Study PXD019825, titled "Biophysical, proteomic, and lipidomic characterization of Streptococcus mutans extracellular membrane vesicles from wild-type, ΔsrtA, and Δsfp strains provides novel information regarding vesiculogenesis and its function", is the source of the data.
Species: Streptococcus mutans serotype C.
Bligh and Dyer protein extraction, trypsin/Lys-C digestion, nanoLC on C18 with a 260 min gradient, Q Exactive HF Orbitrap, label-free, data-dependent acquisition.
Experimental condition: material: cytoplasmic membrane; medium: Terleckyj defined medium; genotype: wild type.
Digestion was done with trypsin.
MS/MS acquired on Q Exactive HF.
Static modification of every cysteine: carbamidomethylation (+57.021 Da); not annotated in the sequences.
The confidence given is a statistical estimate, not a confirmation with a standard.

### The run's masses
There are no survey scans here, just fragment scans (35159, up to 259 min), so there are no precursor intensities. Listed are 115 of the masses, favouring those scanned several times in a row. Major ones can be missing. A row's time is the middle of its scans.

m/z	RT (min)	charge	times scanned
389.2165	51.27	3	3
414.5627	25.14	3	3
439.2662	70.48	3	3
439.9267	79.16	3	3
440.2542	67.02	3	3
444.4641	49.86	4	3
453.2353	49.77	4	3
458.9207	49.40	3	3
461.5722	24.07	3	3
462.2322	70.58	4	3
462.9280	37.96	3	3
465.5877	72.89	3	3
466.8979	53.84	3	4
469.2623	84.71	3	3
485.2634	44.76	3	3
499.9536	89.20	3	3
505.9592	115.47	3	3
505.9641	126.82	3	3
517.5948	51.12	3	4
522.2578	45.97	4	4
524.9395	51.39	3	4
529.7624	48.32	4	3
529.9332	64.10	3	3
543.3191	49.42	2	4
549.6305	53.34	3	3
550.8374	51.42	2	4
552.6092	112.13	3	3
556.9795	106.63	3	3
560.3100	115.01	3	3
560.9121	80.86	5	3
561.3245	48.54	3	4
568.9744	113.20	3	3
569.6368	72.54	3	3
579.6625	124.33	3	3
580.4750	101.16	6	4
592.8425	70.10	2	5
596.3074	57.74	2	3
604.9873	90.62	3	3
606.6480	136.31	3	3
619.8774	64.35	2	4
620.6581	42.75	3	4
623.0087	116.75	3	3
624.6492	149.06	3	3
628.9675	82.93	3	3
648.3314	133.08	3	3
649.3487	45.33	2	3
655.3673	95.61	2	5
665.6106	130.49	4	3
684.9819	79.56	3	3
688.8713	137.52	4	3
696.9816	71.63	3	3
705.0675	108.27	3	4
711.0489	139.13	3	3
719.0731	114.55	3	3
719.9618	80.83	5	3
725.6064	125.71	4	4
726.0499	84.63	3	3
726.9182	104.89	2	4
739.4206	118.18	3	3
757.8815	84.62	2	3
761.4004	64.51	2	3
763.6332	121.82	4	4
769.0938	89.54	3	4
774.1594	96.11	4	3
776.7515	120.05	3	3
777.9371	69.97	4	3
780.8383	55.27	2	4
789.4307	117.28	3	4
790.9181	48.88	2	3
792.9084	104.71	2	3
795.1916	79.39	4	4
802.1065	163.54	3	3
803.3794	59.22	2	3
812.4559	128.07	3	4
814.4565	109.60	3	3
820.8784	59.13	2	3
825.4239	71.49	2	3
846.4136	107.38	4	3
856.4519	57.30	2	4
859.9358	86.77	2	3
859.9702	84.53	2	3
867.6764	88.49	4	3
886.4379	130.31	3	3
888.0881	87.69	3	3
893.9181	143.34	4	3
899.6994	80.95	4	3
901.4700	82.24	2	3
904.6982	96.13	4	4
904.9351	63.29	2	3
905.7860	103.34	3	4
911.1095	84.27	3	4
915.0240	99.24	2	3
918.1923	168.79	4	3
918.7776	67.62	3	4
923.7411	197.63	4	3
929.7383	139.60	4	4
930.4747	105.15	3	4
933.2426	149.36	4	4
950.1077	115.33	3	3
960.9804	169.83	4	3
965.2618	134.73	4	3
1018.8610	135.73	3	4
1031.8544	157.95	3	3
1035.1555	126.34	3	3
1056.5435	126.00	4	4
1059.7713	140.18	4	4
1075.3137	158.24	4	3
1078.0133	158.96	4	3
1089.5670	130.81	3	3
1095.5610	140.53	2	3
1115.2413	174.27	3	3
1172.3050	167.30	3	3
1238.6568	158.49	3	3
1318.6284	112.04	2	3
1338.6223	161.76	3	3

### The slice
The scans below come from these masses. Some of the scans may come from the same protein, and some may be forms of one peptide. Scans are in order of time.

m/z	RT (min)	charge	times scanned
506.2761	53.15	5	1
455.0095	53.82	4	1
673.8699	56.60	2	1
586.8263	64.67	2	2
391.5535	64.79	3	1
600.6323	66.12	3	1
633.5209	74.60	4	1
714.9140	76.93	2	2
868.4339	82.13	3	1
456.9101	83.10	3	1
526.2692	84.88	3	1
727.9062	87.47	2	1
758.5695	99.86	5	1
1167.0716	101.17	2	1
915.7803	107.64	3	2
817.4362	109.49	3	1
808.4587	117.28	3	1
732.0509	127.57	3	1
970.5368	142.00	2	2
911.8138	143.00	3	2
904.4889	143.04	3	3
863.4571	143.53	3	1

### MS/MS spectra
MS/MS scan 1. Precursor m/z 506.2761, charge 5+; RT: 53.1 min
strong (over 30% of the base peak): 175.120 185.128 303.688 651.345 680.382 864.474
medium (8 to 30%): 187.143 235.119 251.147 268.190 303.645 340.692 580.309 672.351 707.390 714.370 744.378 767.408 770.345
Rank 1: ALITNSIHHIIESPHPSPLSAHR
Reliability: 90%
Competing matches: -
Protein: Uracil-DNA glycosylase (ung, Q8DTV8)
Explained peaks:
y1	175.12
y6	680.38
y6^2+	340.69
y7	767.41
y8	864.47
y13^2+	714.37
y18^3+	672.35
b2	185.13
PH internal	235.12
IH internal	251.15

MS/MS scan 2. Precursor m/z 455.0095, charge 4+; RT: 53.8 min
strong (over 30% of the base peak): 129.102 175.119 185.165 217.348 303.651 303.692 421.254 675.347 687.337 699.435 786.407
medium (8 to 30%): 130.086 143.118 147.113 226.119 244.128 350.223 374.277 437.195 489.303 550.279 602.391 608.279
Rank 1: DKVFNAIQTTPLDKVK
Reliability: 90%
Competing matches: -
Protein: Uracil-DNA glycosylase (ung, Q8DTV8)
Explained peaks:
y1	147.11
y3	374.28
y4	489.30
y5	602.39
y6	699.44
y6^2+	350.22
b2	244.13
b6	675.35
y1-H2O	129.10
y1-NH3	130.09
b2-H2O	226.12

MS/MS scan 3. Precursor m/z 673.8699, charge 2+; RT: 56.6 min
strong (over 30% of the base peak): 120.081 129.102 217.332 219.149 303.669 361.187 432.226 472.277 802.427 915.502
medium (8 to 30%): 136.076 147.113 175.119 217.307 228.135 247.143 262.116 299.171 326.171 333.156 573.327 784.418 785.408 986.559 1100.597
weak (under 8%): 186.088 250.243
Rank 1: VFNAIQTTPLDK
Reliability: 99%
Competing matches: -
Protein: Uracil-DNA glycosylase (ung, Q8DTV8)
Explained peaks:
y1	147.11
y4	472.28
y5	573.33
y7	802.43
y8	915.50
y9	986.56
y10	1100.60
b2	247.14
b3	361.19
b4	432.23
y1-H2O	129.10
y7-H2O	784.42
y7-NH3	785.41
a2	219.15
NA internal	186.09
NAI internal	299.17
PLD internal	326.17
FNA internal	333.16
imm F	120.08

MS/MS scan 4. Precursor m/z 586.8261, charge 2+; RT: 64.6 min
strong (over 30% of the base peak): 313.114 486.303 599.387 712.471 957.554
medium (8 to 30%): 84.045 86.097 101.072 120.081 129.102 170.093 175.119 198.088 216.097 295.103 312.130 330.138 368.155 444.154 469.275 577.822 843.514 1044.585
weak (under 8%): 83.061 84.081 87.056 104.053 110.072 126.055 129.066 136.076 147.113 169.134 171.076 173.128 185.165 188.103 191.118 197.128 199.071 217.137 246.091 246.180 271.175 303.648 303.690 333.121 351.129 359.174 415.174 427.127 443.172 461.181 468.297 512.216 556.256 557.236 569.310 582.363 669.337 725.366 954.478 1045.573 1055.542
Rank 1: QSNMLIPTLR
Reliability: 99%
Competing matches: -
Protein: Proline--tRNA ligase (proS, Q8DSJ9)
Explained peaks:
y1	175.12
y4	486.30
y5	599.39
y6	712.47
y7	843.51
y8	957.55
y9	1044.59
b2	216.10
b3	330.14
b4	461.18
y2-NH3	271.18
y4-H2O	468.30
y4-NH3	469.28
y5-NH3	582.36
b2-H2O	198.09
b2-NH3	199.07
b3-H2O	312.13
b3-NH3	313.11
b4-H2O	443.17
b4-NH3	444.15
b5-H2O	556.26
b5-NH3	557.24
b6-H2O	669.34
a1	101.07
a2	188.10
prec-H2O^2+	577.82
NM internal	246.09
SNM internal	333.12
NML internal	359.17
imm Q-NH3	84.05
imm L/I	86.10
imm N	87.06
imm M	104.05

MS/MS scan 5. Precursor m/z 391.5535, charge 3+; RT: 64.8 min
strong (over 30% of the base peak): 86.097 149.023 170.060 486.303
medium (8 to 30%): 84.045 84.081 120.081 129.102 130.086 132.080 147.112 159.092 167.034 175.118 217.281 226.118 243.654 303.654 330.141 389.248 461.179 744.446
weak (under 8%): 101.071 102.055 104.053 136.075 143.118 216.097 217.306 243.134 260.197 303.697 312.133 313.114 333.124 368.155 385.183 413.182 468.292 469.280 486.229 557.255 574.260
The same neutral mass as scan 4, at another charge and at about the same time. Recurring here: scan 4's b2, b3, b4, y1 and y4.
Rank 1: QSNMLIPTLR
Reliability: 99%
Competing matches: -
Protein: Proline--tRNA ligase (proS, Q8DSJ9)
Explained peaks:
y1	175.12
y3	389.25
y4	486.30
y4^2+	243.65
b2	216.10
b3	330.14
b4	461.18
b5	574.26
y4-H2O	468.29
y4-NH3	469.28
b3-H2O	312.13
b3-NH3	313.11
a1	101.07
SNM internal	333.12
imm Q-NH3	84.05
imm L/I	86.10
imm M	104.05

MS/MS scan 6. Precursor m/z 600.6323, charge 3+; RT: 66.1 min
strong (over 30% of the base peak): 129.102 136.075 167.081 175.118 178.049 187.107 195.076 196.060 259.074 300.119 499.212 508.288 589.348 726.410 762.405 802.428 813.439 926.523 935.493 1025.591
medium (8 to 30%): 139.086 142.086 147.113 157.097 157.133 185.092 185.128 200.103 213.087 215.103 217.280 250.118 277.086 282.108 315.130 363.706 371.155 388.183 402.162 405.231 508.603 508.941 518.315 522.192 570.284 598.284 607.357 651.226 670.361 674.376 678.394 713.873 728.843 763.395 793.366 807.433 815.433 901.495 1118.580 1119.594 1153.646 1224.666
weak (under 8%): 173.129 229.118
Rank 1: EM(ox)PSDAQVISHALMVR
Reliability: 99%
Competing matches: -
Protein: Proline--tRNA ligase (proS, Q8DSJ9)
Explained peaks:
y1	175.12
y3	405.23
y4	518.32
y5	589.35
y6	726.41
y6^2+	363.71
y7	813.44
y8	926.52
y9	1025.59
y10	1153.65
y12^2+	670.36
y13^2+	713.87
y14^2+	762.41
y14^3+	508.60
b2	277.09
b2-CH4SO	213.09
b2-H2O	259.07
PSD-H2O internal	282.11
PSD internal	300.12
DAQ internal	315.13
PSDA internal	371.16
SDAQ internal	402.16
PSDAQ internal	499.21
PSDAQV internal	598.28
y14^3+ isotope	508.94

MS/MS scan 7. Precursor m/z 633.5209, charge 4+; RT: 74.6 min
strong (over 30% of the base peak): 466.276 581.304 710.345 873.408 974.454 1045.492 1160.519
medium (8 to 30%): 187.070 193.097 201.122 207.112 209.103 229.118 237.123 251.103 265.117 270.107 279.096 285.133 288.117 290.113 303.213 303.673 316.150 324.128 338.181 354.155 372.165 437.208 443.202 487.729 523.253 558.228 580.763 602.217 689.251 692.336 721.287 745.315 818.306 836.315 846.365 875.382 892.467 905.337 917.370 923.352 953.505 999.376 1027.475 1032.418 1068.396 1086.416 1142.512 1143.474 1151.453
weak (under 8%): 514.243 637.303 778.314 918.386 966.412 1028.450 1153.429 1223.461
Rank 1: DGYSFHADYDSLDATYEDYRK
Reliability: 99%
Competing matches: -
Protein: Proline--tRNA ligase (proS, Q8DSJ9)
Explained peaks:
y2	303.21
y3	466.28
y4	581.30
y5	710.35
y6	873.41
y6^2+	437.21
y7	974.45
y7^2+	487.73
y8	1045.49
y8^2+	523.25
y9	1160.52
y9^2+	580.76
y10^2+	637.30
b7	778.31
y5-H2O	692.34
y8-H2O	1027.48
y8-H2O^2+	514.24
y9-H2O	1142.51
b10-H2O	1153.43
AD internal	187.07
SL internal	201.12
HA internal	209.10
LD internal	229.12
TY-CO internal	237.12
YS internal	251.10
TY internal	265.12
DAT-H2O internal	270.11
DY internal	279.10
FH internal	285.13
DAT internal	288.12
DSL internal	316.15
HAD internal	324.13
SFH-H2O internal	354.16
SFH internal	372.17
SFHA internal	443.20

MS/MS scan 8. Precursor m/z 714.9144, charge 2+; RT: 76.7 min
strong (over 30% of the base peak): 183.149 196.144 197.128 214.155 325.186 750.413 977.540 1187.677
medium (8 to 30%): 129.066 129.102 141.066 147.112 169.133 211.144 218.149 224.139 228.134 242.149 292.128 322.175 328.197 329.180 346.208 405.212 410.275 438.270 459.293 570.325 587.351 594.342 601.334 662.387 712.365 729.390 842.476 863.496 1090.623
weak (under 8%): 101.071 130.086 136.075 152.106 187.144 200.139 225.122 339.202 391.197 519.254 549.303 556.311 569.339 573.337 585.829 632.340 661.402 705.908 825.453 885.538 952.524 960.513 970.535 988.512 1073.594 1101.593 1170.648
Rank 1: QLPLNLYQIQAK
Reliability: 99%
Competing matches: -
Protein: Proline--tRNA ligase (proS, Q8DSJ9)
Explained peaks:
y1	147.11
y2	218.15
y3	346.21
y4	459.29
y5	587.35
y6	750.41
y7	863.50
y8	977.54
y9	1090.62
y10	1187.68
y10^2+	594.34
b2	242.15
b3	339.20
b7	842.48
b8	970.54
y1-H2O	129.10
y1-NH3	130.09
y2-H2O	200.14
y3-H2O	328.20
y3-NH3	329.18
y5-NH3	570.33
y8-NH3	960.51
y9-NH3	1073.59
y10-NH3	1170.65
y10-NH3^2+	585.83
b2-H2O	224.14
b2-NH3	225.12
b3-NH3	322.18
b5-NH3	549.30
b6-H2O	661.40
b6-NH3	662.39
b7-NH3	825.45
b8-H2O	952.52
a1	101.07
a2	214.16
prec-H2O^2+	705.91
LP-CO internal	183.15
LP internal	211.14
LN internal	228.13
YQ internal	292.13
PLN internal	325.19
NLY internal	391.20
LYQ internal	405.21
LPLN internal	438.27
NLYQ internal	519.25
PLNLY internal	601.33
PLNLYQ internal	729.39
imm Y	136.08

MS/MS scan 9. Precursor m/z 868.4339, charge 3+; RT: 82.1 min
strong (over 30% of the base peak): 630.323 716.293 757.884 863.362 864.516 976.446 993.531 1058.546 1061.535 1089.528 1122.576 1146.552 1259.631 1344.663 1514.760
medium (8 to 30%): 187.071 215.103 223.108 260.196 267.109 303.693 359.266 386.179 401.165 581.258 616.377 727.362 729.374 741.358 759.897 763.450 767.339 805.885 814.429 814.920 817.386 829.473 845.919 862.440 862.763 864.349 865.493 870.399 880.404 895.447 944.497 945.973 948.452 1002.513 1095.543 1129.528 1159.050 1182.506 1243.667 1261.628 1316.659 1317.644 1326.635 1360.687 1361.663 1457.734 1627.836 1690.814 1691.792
Rank 1: NRDQSDFILGPTHEETFTNLIR
Reliability: 99%
Competing matches: -
Protein: Proline--tRNA ligase (proS, Q8DSJ9)
Explained peaks:
y5	616.38
y6	763.45
y8	993.53
y9	1122.58
y10	1259.63
y10^2+	630.32
y11	1360.69
y12	1457.73
y12^2+	729.37
y13	1514.76
y13^2+	757.88
y14	1627.84
y14^2+	814.43
y16^2+	944.50
b3	386.18
b6	716.29
b7	863.36
b8	976.45
b9	1089.53
b10	1146.55
b12	1344.66
b13^2+	741.36
b14^2+	805.89
b15^2+	870.40
b10-NH3	1129.53
b12-H2O	1326.64
a8	948.45
a9	1061.54
a12	1316.66
prec-H2O^3+	862.44
prec-NH3^3+	862.76
HE internal	267.11
Probably mixed in: SYKSDWTQADVDALTVGDSSTGKGGDNLNEVLK [z=4] - y2 260.20, y3 359.27, b5 581.26, b6 767.34, y7 829.47, y10 1058.55, b10 1182.51, y12 1243.67, y17 1690.81

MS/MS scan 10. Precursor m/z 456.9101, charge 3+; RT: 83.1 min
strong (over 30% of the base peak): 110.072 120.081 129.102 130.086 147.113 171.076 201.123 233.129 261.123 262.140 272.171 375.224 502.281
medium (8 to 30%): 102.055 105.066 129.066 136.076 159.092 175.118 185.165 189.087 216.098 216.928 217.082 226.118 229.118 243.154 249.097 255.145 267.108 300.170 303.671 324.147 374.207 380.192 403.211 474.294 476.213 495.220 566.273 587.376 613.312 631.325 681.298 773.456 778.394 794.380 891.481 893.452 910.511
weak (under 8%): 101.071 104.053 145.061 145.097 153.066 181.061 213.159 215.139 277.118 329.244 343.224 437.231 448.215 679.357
Rank 1: TDLEHWLVLDK
Reliability: 99%
Competing matches: -
Protein: Proline--tRNA ligase (proS, Q8DSJ9)
Explained peaks:
y1	147.11
y2	262.14
y3	375.22
y4	474.29
y5	587.38
y6	773.46
y7	910.51
b2	217.08
b7^2+	448.22
y1-H2O	129.10
y1-NH3	130.09
a2	189.09
LEH internal	380.19
HWL internal	437.23
DLEH internal	495.22
LEHW internal	566.27
imm E	102.06
imm H	110.07
imm W	159.09

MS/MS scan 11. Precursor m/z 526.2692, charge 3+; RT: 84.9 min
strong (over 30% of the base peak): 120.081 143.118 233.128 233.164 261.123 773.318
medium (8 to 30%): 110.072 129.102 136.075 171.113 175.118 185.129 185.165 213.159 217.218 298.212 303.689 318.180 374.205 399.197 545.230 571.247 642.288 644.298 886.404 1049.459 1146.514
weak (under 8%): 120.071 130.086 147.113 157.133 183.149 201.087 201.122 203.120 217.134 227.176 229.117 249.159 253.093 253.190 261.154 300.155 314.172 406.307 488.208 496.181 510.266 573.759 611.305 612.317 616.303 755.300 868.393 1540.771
Rank 1: GLFIPYIMAGDHDK
Reliability: 90%
Competing matches: -
Protein: Tryptophan synthase alpha chain (trpA, A0AAX1JZM6)
Explained peaks:
y1	147.11
y3	399.20
y5	571.25
y6	642.29
y7	773.32
y8	886.40
y9	1049.46
y10	1146.51
y10^2+	573.76
b2	171.11
b3	318.18
y1-H2O	129.10
y1-NH3	130.09
y7-H2O	755.30
y8-H2O	868.39
a2	143.12
PY-CO internal	233.13
DH internal	253.09
PY internal	261.12
IPY internal	374.21
imm H	110.07
imm F	120.08
imm Y	136.08

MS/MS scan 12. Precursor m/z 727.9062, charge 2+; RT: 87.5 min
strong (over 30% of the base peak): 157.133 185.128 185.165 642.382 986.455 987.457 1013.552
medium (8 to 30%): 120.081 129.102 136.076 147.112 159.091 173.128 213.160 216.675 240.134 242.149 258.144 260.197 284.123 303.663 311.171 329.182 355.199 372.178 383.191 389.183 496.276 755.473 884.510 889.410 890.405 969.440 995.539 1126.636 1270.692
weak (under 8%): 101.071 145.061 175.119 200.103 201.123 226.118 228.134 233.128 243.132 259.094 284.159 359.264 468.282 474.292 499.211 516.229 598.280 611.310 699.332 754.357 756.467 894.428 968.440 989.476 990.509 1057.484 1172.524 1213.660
Rank 1: AIGSIEEIPADVLK
Reliability: 99%
Competing matches: -
Protein: Proline--tRNA ligase (proS, Q8DSJ9)
Explained peaks:
y1	147.11
y2	260.20
y3	359.26
y4	474.29
y6	642.38
y7	755.47
y8	884.51
y9	1013.55
y10	1126.64
y11	1213.66
y12	1270.69
b2	185.13
b3	242.15
b4	329.18
y1-H2O	129.10
y9-H2O	995.54
b4-H2O	311.17
a2	157.13
GS internal	145.06
SI-CO internal	173.13
VL-CO internal	185.17
SI internal	201.12
VL internal	213.16
IGS-H2O internal	240.13
IE internal	243.13
IGS internal	258.14
EE internal	259.09
PAD internal	284.12
IEE internal	372.18
PADV internal	383.19
PADVL internal	496.28

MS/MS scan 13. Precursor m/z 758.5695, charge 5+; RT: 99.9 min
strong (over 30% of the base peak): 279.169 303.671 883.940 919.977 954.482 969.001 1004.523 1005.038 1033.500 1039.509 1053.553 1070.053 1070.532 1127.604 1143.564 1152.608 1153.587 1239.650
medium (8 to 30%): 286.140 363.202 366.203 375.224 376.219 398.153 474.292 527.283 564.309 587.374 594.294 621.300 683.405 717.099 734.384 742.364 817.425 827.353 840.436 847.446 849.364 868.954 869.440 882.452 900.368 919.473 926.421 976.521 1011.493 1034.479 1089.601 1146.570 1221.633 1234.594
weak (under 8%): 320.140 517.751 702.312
Compared with scan 10, the neutral mass is about 2420.10 Da heavier. The peaks in common include that scan's y3, y4 and y5.
Rank 1: AIIGDGGAM(ox)GGKDSQEFMAVTPDRTDLEHWLVLDK
Reliability: 85%
Competing matches: -
Protein: Proline--tRNA ligase (proS, Q8DSJ9)
Explained peaks:
y3	375.22
y4	474.29
y5	587.37
y14^2+	868.95
y15^2+	919.47
y16^2+	969.00
y17^2+	1004.52
y18^2+	1070.05
y19^2+	1143.56
b6	527.28
IGD internal	286.14
y15^2+ isotope	919.98
Probably mixed in: KGYTFDDVLLIPAESHVLPNEVSMQTK [z=4] - y3 376.22, y5 594.29, b7 827.35, b8 926.42, y9 1033.50, b9 1039.51

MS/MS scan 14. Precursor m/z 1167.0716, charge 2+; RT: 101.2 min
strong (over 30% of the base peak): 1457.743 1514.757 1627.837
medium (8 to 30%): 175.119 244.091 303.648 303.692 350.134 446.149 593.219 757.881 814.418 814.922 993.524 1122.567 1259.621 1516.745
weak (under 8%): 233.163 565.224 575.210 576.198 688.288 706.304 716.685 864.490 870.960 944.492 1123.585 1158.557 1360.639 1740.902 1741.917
Compared with scan 9, this peptide measures about 270.15 Da lighter. Shared peaks include that scan's y9, y10, y12, y13, y13^2+, y14, y14^2+ and y16^2+. Moved by the same mass: that scan's b6 to 446.15 (b4 here), b7 to 593.22 (b5 here), b8 to 706.30 (b6 here).
Rank 1: DQSDFILGPTHEETFTNLIR
Reliability: 99%
Competing matches: -
Protein: Proline--tRNA ligase (proS, Q8DSJ9)
Explained peaks:
y1	175.12
y7	864.49
y8	993.52
y9	1122.57
y10	1259.62
y12	1457.74
y13	1514.76
y13^2+	757.88
y14	1627.84
y14^2+	814.42
y15	1740.90
y15^2+	870.96
y16^2+	944.49
b2	244.09
b4	446.15
b5	593.22
b6	706.30
b5-H2O	575.21
b5-NH3	576.20
b6-H2O	688.29
a5	565.22
prec-NH3^2+	1158.56
SDF internal	350.13
y14^2+ isotope	814.92
y15 isotope	1741.92

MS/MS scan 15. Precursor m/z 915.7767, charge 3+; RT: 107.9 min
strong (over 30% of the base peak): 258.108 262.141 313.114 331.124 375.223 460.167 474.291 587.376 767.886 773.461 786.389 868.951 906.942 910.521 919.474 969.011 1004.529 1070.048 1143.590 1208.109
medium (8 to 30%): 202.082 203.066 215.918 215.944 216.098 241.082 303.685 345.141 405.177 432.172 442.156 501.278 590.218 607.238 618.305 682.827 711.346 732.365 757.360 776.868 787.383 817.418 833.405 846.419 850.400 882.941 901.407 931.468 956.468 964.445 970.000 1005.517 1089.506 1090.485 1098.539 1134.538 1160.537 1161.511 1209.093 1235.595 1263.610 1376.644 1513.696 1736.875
Compared with scan 10, the neutral mass is about 1376.60 Da heavier. Shared peaks include that scan's y2, y3, y4, y5, y6 and y7.
Rank 1: DSQEFMAVTPDRTDLEHWLVLDK
Reliability: 99%
Competing matches: -
Protein: Proline--tRNA ligase (proS, Q8DSJ9)
Explained peaks:
y2	262.14
y3	375.22
y4	474.29
y5	587.38
y6	773.46
y7	910.52
y14	1736.88
y14^2+	868.95
y15^2+	919.47
y16^2+	969.01
y17^2+	1004.53
y18^2+	1070.05
y19^2+	1143.59
y20^2+	1208.11
b2	203.07
b3	331.12
b4	460.17
b5	607.24
y21-NH3^2+	1263.61
b3-H2O	313.11
b4-H2O	442.16
b5-NH3	590.22
a4	432.17
SQ internal	216.10
QE internal	258.11
SQE internal	345.14
QEF internal	405.18
Probably mixed in: NMITGAAQMDGAILVVASTDGPMPQTR [z=3] - y4 501.28, y7 786.39, y10 1089.51, y11 1160.54, b12 1161.51

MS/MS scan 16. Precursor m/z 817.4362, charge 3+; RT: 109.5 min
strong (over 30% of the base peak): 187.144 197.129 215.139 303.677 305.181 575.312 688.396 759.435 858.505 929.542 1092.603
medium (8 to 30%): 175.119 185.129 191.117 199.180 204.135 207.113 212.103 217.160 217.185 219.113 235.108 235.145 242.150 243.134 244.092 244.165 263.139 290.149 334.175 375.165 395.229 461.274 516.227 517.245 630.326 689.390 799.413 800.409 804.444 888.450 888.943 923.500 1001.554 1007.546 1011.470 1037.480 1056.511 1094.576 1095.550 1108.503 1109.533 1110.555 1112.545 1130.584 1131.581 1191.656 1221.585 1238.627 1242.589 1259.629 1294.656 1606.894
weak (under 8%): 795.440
Rank 1: QKELIEDAQGFVYAVAINGVTGK
Reliability: 99%
Competing matches: -
Protein: Tryptophan synthase alpha chain (trpA, A0AAX1JZM6)
Explained peaks:
y2	204.14
y3	305.18
y5	461.27
y6	575.31
y7	688.40
y8	759.44
y9	858.51
y10	929.54
y11	1092.60
y12	1191.66
b10	1112.55
b11	1259.63
b11^2+	630.33
y14-H2O^2+	689.39
b11-NH3	1242.59
AI internal	185.13
YA-CO internal	207.11
EL-CO internal	215.14
YA internal	235.11
VY-CO internal	235.15
AVA internal	242.15
EL internal	243.13
VY internal	263.14
VYA internal	334.18
Probably mixed in: AFALNAATQETLIATFHSMCVR [z=3] - y1 175.12, b2 219.11, b3 290.15, b9 888.45, y9 1108.50, y10 1221.59

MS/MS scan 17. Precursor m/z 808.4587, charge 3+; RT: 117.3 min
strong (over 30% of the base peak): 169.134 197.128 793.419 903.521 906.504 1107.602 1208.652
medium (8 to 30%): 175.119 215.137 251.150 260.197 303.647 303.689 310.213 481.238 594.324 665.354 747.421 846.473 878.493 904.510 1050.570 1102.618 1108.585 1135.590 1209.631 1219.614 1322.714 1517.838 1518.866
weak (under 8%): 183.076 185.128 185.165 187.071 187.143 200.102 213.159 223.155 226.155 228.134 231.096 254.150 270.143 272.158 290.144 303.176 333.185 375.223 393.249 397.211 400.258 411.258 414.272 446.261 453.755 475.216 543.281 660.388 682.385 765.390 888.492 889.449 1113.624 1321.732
Rank 1: HLTEIAQIPVLTGFGVSTLADIK
Reliability: 99%
Competing matches: -
Protein: Tryptophan synthase alpha chain (trpA, A0AAX1JZM6)
Explained peaks:
y2	260.20
y3	375.22
y4	446.26
y6	660.39
y7	747.42
y9	903.52
y10	1050.57
y11	1107.60
y12	1208.65
y13	1321.73
y15	1517.84
b2	251.15
b4	481.24
b5	594.32
b6	665.35
b6^2+	333.19
b7	793.42
b7^2+	397.21
b8	906.50
b8^2+	453.76
b10	1102.62
b8-H2O	888.49
a2	223.16
PV-CO internal	169.13
IA internal	185.13
VL-CO internal	185.17
AD internal	187.07
LT-CO internal	187.14
PV internal	197.13
AQ internal	200.10
VL internal	213.16
LT internal	215.14
TE internal	231.10
LTG-H2O internal	254.15
LTG internal	272.16
IPV internal	310.21
PVLT internal	411.26

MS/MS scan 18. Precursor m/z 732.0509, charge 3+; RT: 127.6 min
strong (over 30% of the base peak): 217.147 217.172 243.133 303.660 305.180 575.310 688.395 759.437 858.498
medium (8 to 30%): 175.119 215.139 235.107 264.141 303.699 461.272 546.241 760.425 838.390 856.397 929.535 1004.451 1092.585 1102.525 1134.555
Compared with scan 16, this peptide measures about 256.16 Da lighter. Recurring here: scan 16's y3, y5, y6, y7, y8, y9, y10 and y11. Moved by the same mass: that scan's b10 to 856.40 (b8 here).
Rank 1: ELIEDAQGFVYAVAINGVTGK
Reliability: 99%
Competing matches: -
Protein: Tryptophan synthase alpha chain (trpA, A0AAX1JZM6)
Explained peaks:
y3	305.18
y5	461.27
y6	575.31
y7	688.40
y8	759.44
y9	858.50
y10	929.54
y11	1092.59
b2	243.13
b8	856.40
b10	1102.53
b8-H2O	838.39
a2	215.14
YA internal	235.11

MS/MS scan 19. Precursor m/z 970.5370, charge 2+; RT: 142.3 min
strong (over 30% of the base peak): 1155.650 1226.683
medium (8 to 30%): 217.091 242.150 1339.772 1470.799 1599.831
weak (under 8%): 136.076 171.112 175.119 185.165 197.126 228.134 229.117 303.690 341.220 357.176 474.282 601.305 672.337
Rank 1: IGAVEMLAPALLTADLWR
Reliability: 99%
Competing matches: -
Protein: Proline--tRNA ligase (proS, Q8DSJ9)
Explained peaks:
y1	175.12
y3	474.28
y10	1155.65
y11	1226.68
y12	1339.77
y13	1470.80
b2	171.11
b3	242.15
b4	341.22
b6	601.31
GAV internal	228.13
VE internal	229.12
GAVE internal	357.18

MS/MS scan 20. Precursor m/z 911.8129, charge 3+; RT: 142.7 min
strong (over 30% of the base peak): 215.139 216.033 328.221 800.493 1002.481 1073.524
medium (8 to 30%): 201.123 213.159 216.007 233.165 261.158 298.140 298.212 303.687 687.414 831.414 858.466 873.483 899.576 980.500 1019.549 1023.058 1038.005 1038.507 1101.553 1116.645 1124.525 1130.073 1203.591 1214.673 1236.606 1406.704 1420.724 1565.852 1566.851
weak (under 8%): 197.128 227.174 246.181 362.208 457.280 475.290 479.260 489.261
Rank 1: TLLFIADDEPVVALLVGNDQVNEVK plus a sodium ion in place of a proton (+21.982 Da), site not determined
Reliability: 90%
Competing matches: -
Protein: Proline--tRNA ligase (proS, Q8DSJ9)
Explained peaks:
y2	246.18
y4	489.26
y7	831.41
y9	1002.48
y10	1101.55
y18^2+	980.50
y19^2+	1038.01
y20^2+	1073.52
y21^2+	1130.07
y22^2+	1203.59
b2	215.14
b3	328.22
b4	475.29
b11	1236.61
b13	1406.70
b2-H2O	197.13
b4-H2O	457.28
LV internal	213.16
LL internal	227.17
LF-CO internal	233.17
LF internal	261.16
ALL internal	298.21
y19^2+ isotope	1038.51

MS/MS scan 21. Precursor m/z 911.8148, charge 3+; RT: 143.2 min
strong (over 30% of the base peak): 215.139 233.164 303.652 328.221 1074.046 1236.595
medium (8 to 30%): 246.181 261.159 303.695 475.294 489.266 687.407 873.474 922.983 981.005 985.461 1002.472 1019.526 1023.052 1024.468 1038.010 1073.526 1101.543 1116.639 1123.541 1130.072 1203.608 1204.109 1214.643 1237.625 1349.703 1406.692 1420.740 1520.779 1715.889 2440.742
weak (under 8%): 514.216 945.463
Same precursor as scan 20. A modification may sit on another residue here, which would move the fragments between the two sites. Recurring here: that scan's b3, b4, y2, y4, y19^2+, y20^2+, y21^2+ and y22^2+.
Rank 1: TLLFIADDEPVVALLVGNDQVNEVK, carrying a sodium ion in place of a proton (+21.982 Da) at an undetermined site
Reliability: 90%
Competing matches: -
Protein: Proline--tRNA ligase (proS, Q8DSJ9)
Explained peaks:
y2	246.18
y4	489.27
y9	1024.47
y10	1123.54
y11	1236.60
y12	1349.70
y13	1420.74
y17^2+	922.98
y19^2+	1038.01
y20^2+	1073.53
y21^2+	1130.07
y22^2+	1203.61
b2	215.14
b3	328.22
b4	475.29
b11	1214.64
LF-CO internal	233.16
LF internal	261.16
y22^2+ isotope	1204.11

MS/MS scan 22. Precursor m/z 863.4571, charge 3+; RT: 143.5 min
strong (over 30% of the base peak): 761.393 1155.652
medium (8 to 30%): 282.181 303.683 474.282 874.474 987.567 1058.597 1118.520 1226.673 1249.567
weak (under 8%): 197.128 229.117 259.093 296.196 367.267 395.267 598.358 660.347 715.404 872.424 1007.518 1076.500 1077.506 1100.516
Relative to scan 19, this peptide measures about 648.29 Da heavier. Recurring here: scan 19's y3, y10 and y11. Shifted by that mass: scan 19's b6 to 1249.57 (b11 here).
Rank 1: EEFDKIGAVEMLAPALLTADLWR
Reliability: 90%
Competing matches: -
Protein: Proline--tRNA ligase (proS, Q8DSJ9)
Explained peaks:
y3	474.28
y5	660.35
y6	761.39
y7	874.47
y8	987.57
y9	1058.60
y10	1155.65
y11	1226.67
b2	259.09
b10	1118.52
b11	1249.57
b8-H2O	872.42
b10-H2O	1100.52
VE internal	229.12
LAP internal	282.18
PALL internal	395.27

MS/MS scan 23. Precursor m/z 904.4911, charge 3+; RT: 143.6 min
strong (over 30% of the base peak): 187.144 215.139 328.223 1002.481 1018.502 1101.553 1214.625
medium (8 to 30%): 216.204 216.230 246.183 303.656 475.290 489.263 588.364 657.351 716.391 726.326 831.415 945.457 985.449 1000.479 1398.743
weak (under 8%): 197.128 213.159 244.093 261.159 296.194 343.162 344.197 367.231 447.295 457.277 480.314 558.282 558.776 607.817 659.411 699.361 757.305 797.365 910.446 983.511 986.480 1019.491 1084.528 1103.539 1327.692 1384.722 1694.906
Against scan 20, the neutral mass is about 21.97 Da lighter. Recurring here: that scan's b2, b3, b4, y2, y4, y7, y9 and y10. Shifted by that mass: that scan's b11 to 1214.63, b13 to 1384.72.
Rank 1: TLLFIADDEPVVALLVGNDQVNEVK
Reliability: 99%
Competing matches: -
Protein: Proline--tRNA ligase (proS, Q8DSJ9)
Explained peaks:
y2	246.18
y4	489.26
y6	716.39
y7	831.42
y8	945.46
y9	1002.48
y10	1101.55
y11^2+	607.82
y13	1398.74
b2	215.14
b3	328.22
b4	475.29
b5	588.36
b6	659.41
b9	1018.50
b11	1214.63
b13	1384.72
y6-NH3	699.36
y9-NH3	985.45
y10-NH3	1084.53
b2-H2O	197.13
b4-H2O	457.28
b9-H2O	1000.48
a2	187.14
a4	447.30
LV internal	213.16
DQ internal	244.09
LF internal	261.16
PVV internal	296.19
DQV internal	343.16
PVVA internal	367.23
PVVAL internal	480.31

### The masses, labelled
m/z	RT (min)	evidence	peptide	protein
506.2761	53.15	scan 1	ALITNSIHHIIESPHPSPLSAHR	ung
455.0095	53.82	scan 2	DKVFNAIQTTPLDKVK	ung
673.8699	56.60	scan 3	VFNAIQTTPLDK	ung
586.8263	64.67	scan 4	QSNMLIPTLR	proS
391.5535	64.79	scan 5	QSNMLIPTLR	proS
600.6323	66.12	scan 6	EM(ox)PSDAQVISHALMVR	proS
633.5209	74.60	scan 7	DGYSFHADYDSLDATYEDYRK	proS
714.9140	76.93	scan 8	QLPLNLYQIQAK	proS
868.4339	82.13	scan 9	NRDQSDFILGPTHEETFTNLIR	proS
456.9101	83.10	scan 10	TDLEHWLVLDK	proS
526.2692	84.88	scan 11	GLFIPYIMAGDHDK	trpA
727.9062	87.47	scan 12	AIGSIEEIPADVLK	proS
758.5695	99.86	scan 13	AIIGDGGAM(ox)GGKDSQEFMAVTPDRTDLEHWLVLDK	proS
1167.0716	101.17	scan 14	DQSDFILGPTHEETFTNLIR	proS
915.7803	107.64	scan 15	DSQEFMAVTPDRTDLEHWLVLDK	proS
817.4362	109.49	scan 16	QKELIEDAQGFVYAVAINGVTGK	trpA
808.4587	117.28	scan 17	HLTEIAQIPVLTGFGVSTLADIK	trpA
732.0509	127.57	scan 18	ELIEDAQGFVYAVAINGVTGK	trpA
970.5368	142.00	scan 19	IGAVEMLAPALLTADLWR	proS
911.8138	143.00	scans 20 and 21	TLLFIADDEPVVALLVGNDQVNEVK and a sodium ion in place of a proton (+21.982 Da), position not fixed by the fragments	proS
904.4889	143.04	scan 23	TLLFIADDEPVVALLVGNDQVNEVK	proS
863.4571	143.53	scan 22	EEFDKIGAVEMLAPALLTADLWR	proS

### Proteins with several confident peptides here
- Scans 1, 2 and 3: 3 peptides of Uracil-DNA glycosylase (ung, Q8DTV8). These scans cover residues 40-55 and 168-190 of its 217 residues.
- Scans 4, 5, 6, 7, 8, 9, 10, 12, 13, 14, 15, 19, 20, 21, 22 and 23: 13 peptides of Proline--tRNA ligase (proS, Q8DSJ9). These scans cover residues 3-28, 59-81, 98-119, 127-138, 159-179, 194-242 and 318-342 of its 616 residues.
- Scans 11, 16, 17 and 18: 4 peptides of Tryptophan synthase alpha chain (trpA, A0AAX1JZM6). These scans cover residues 18-31, 163-185 and 199-221 of its 260 residues.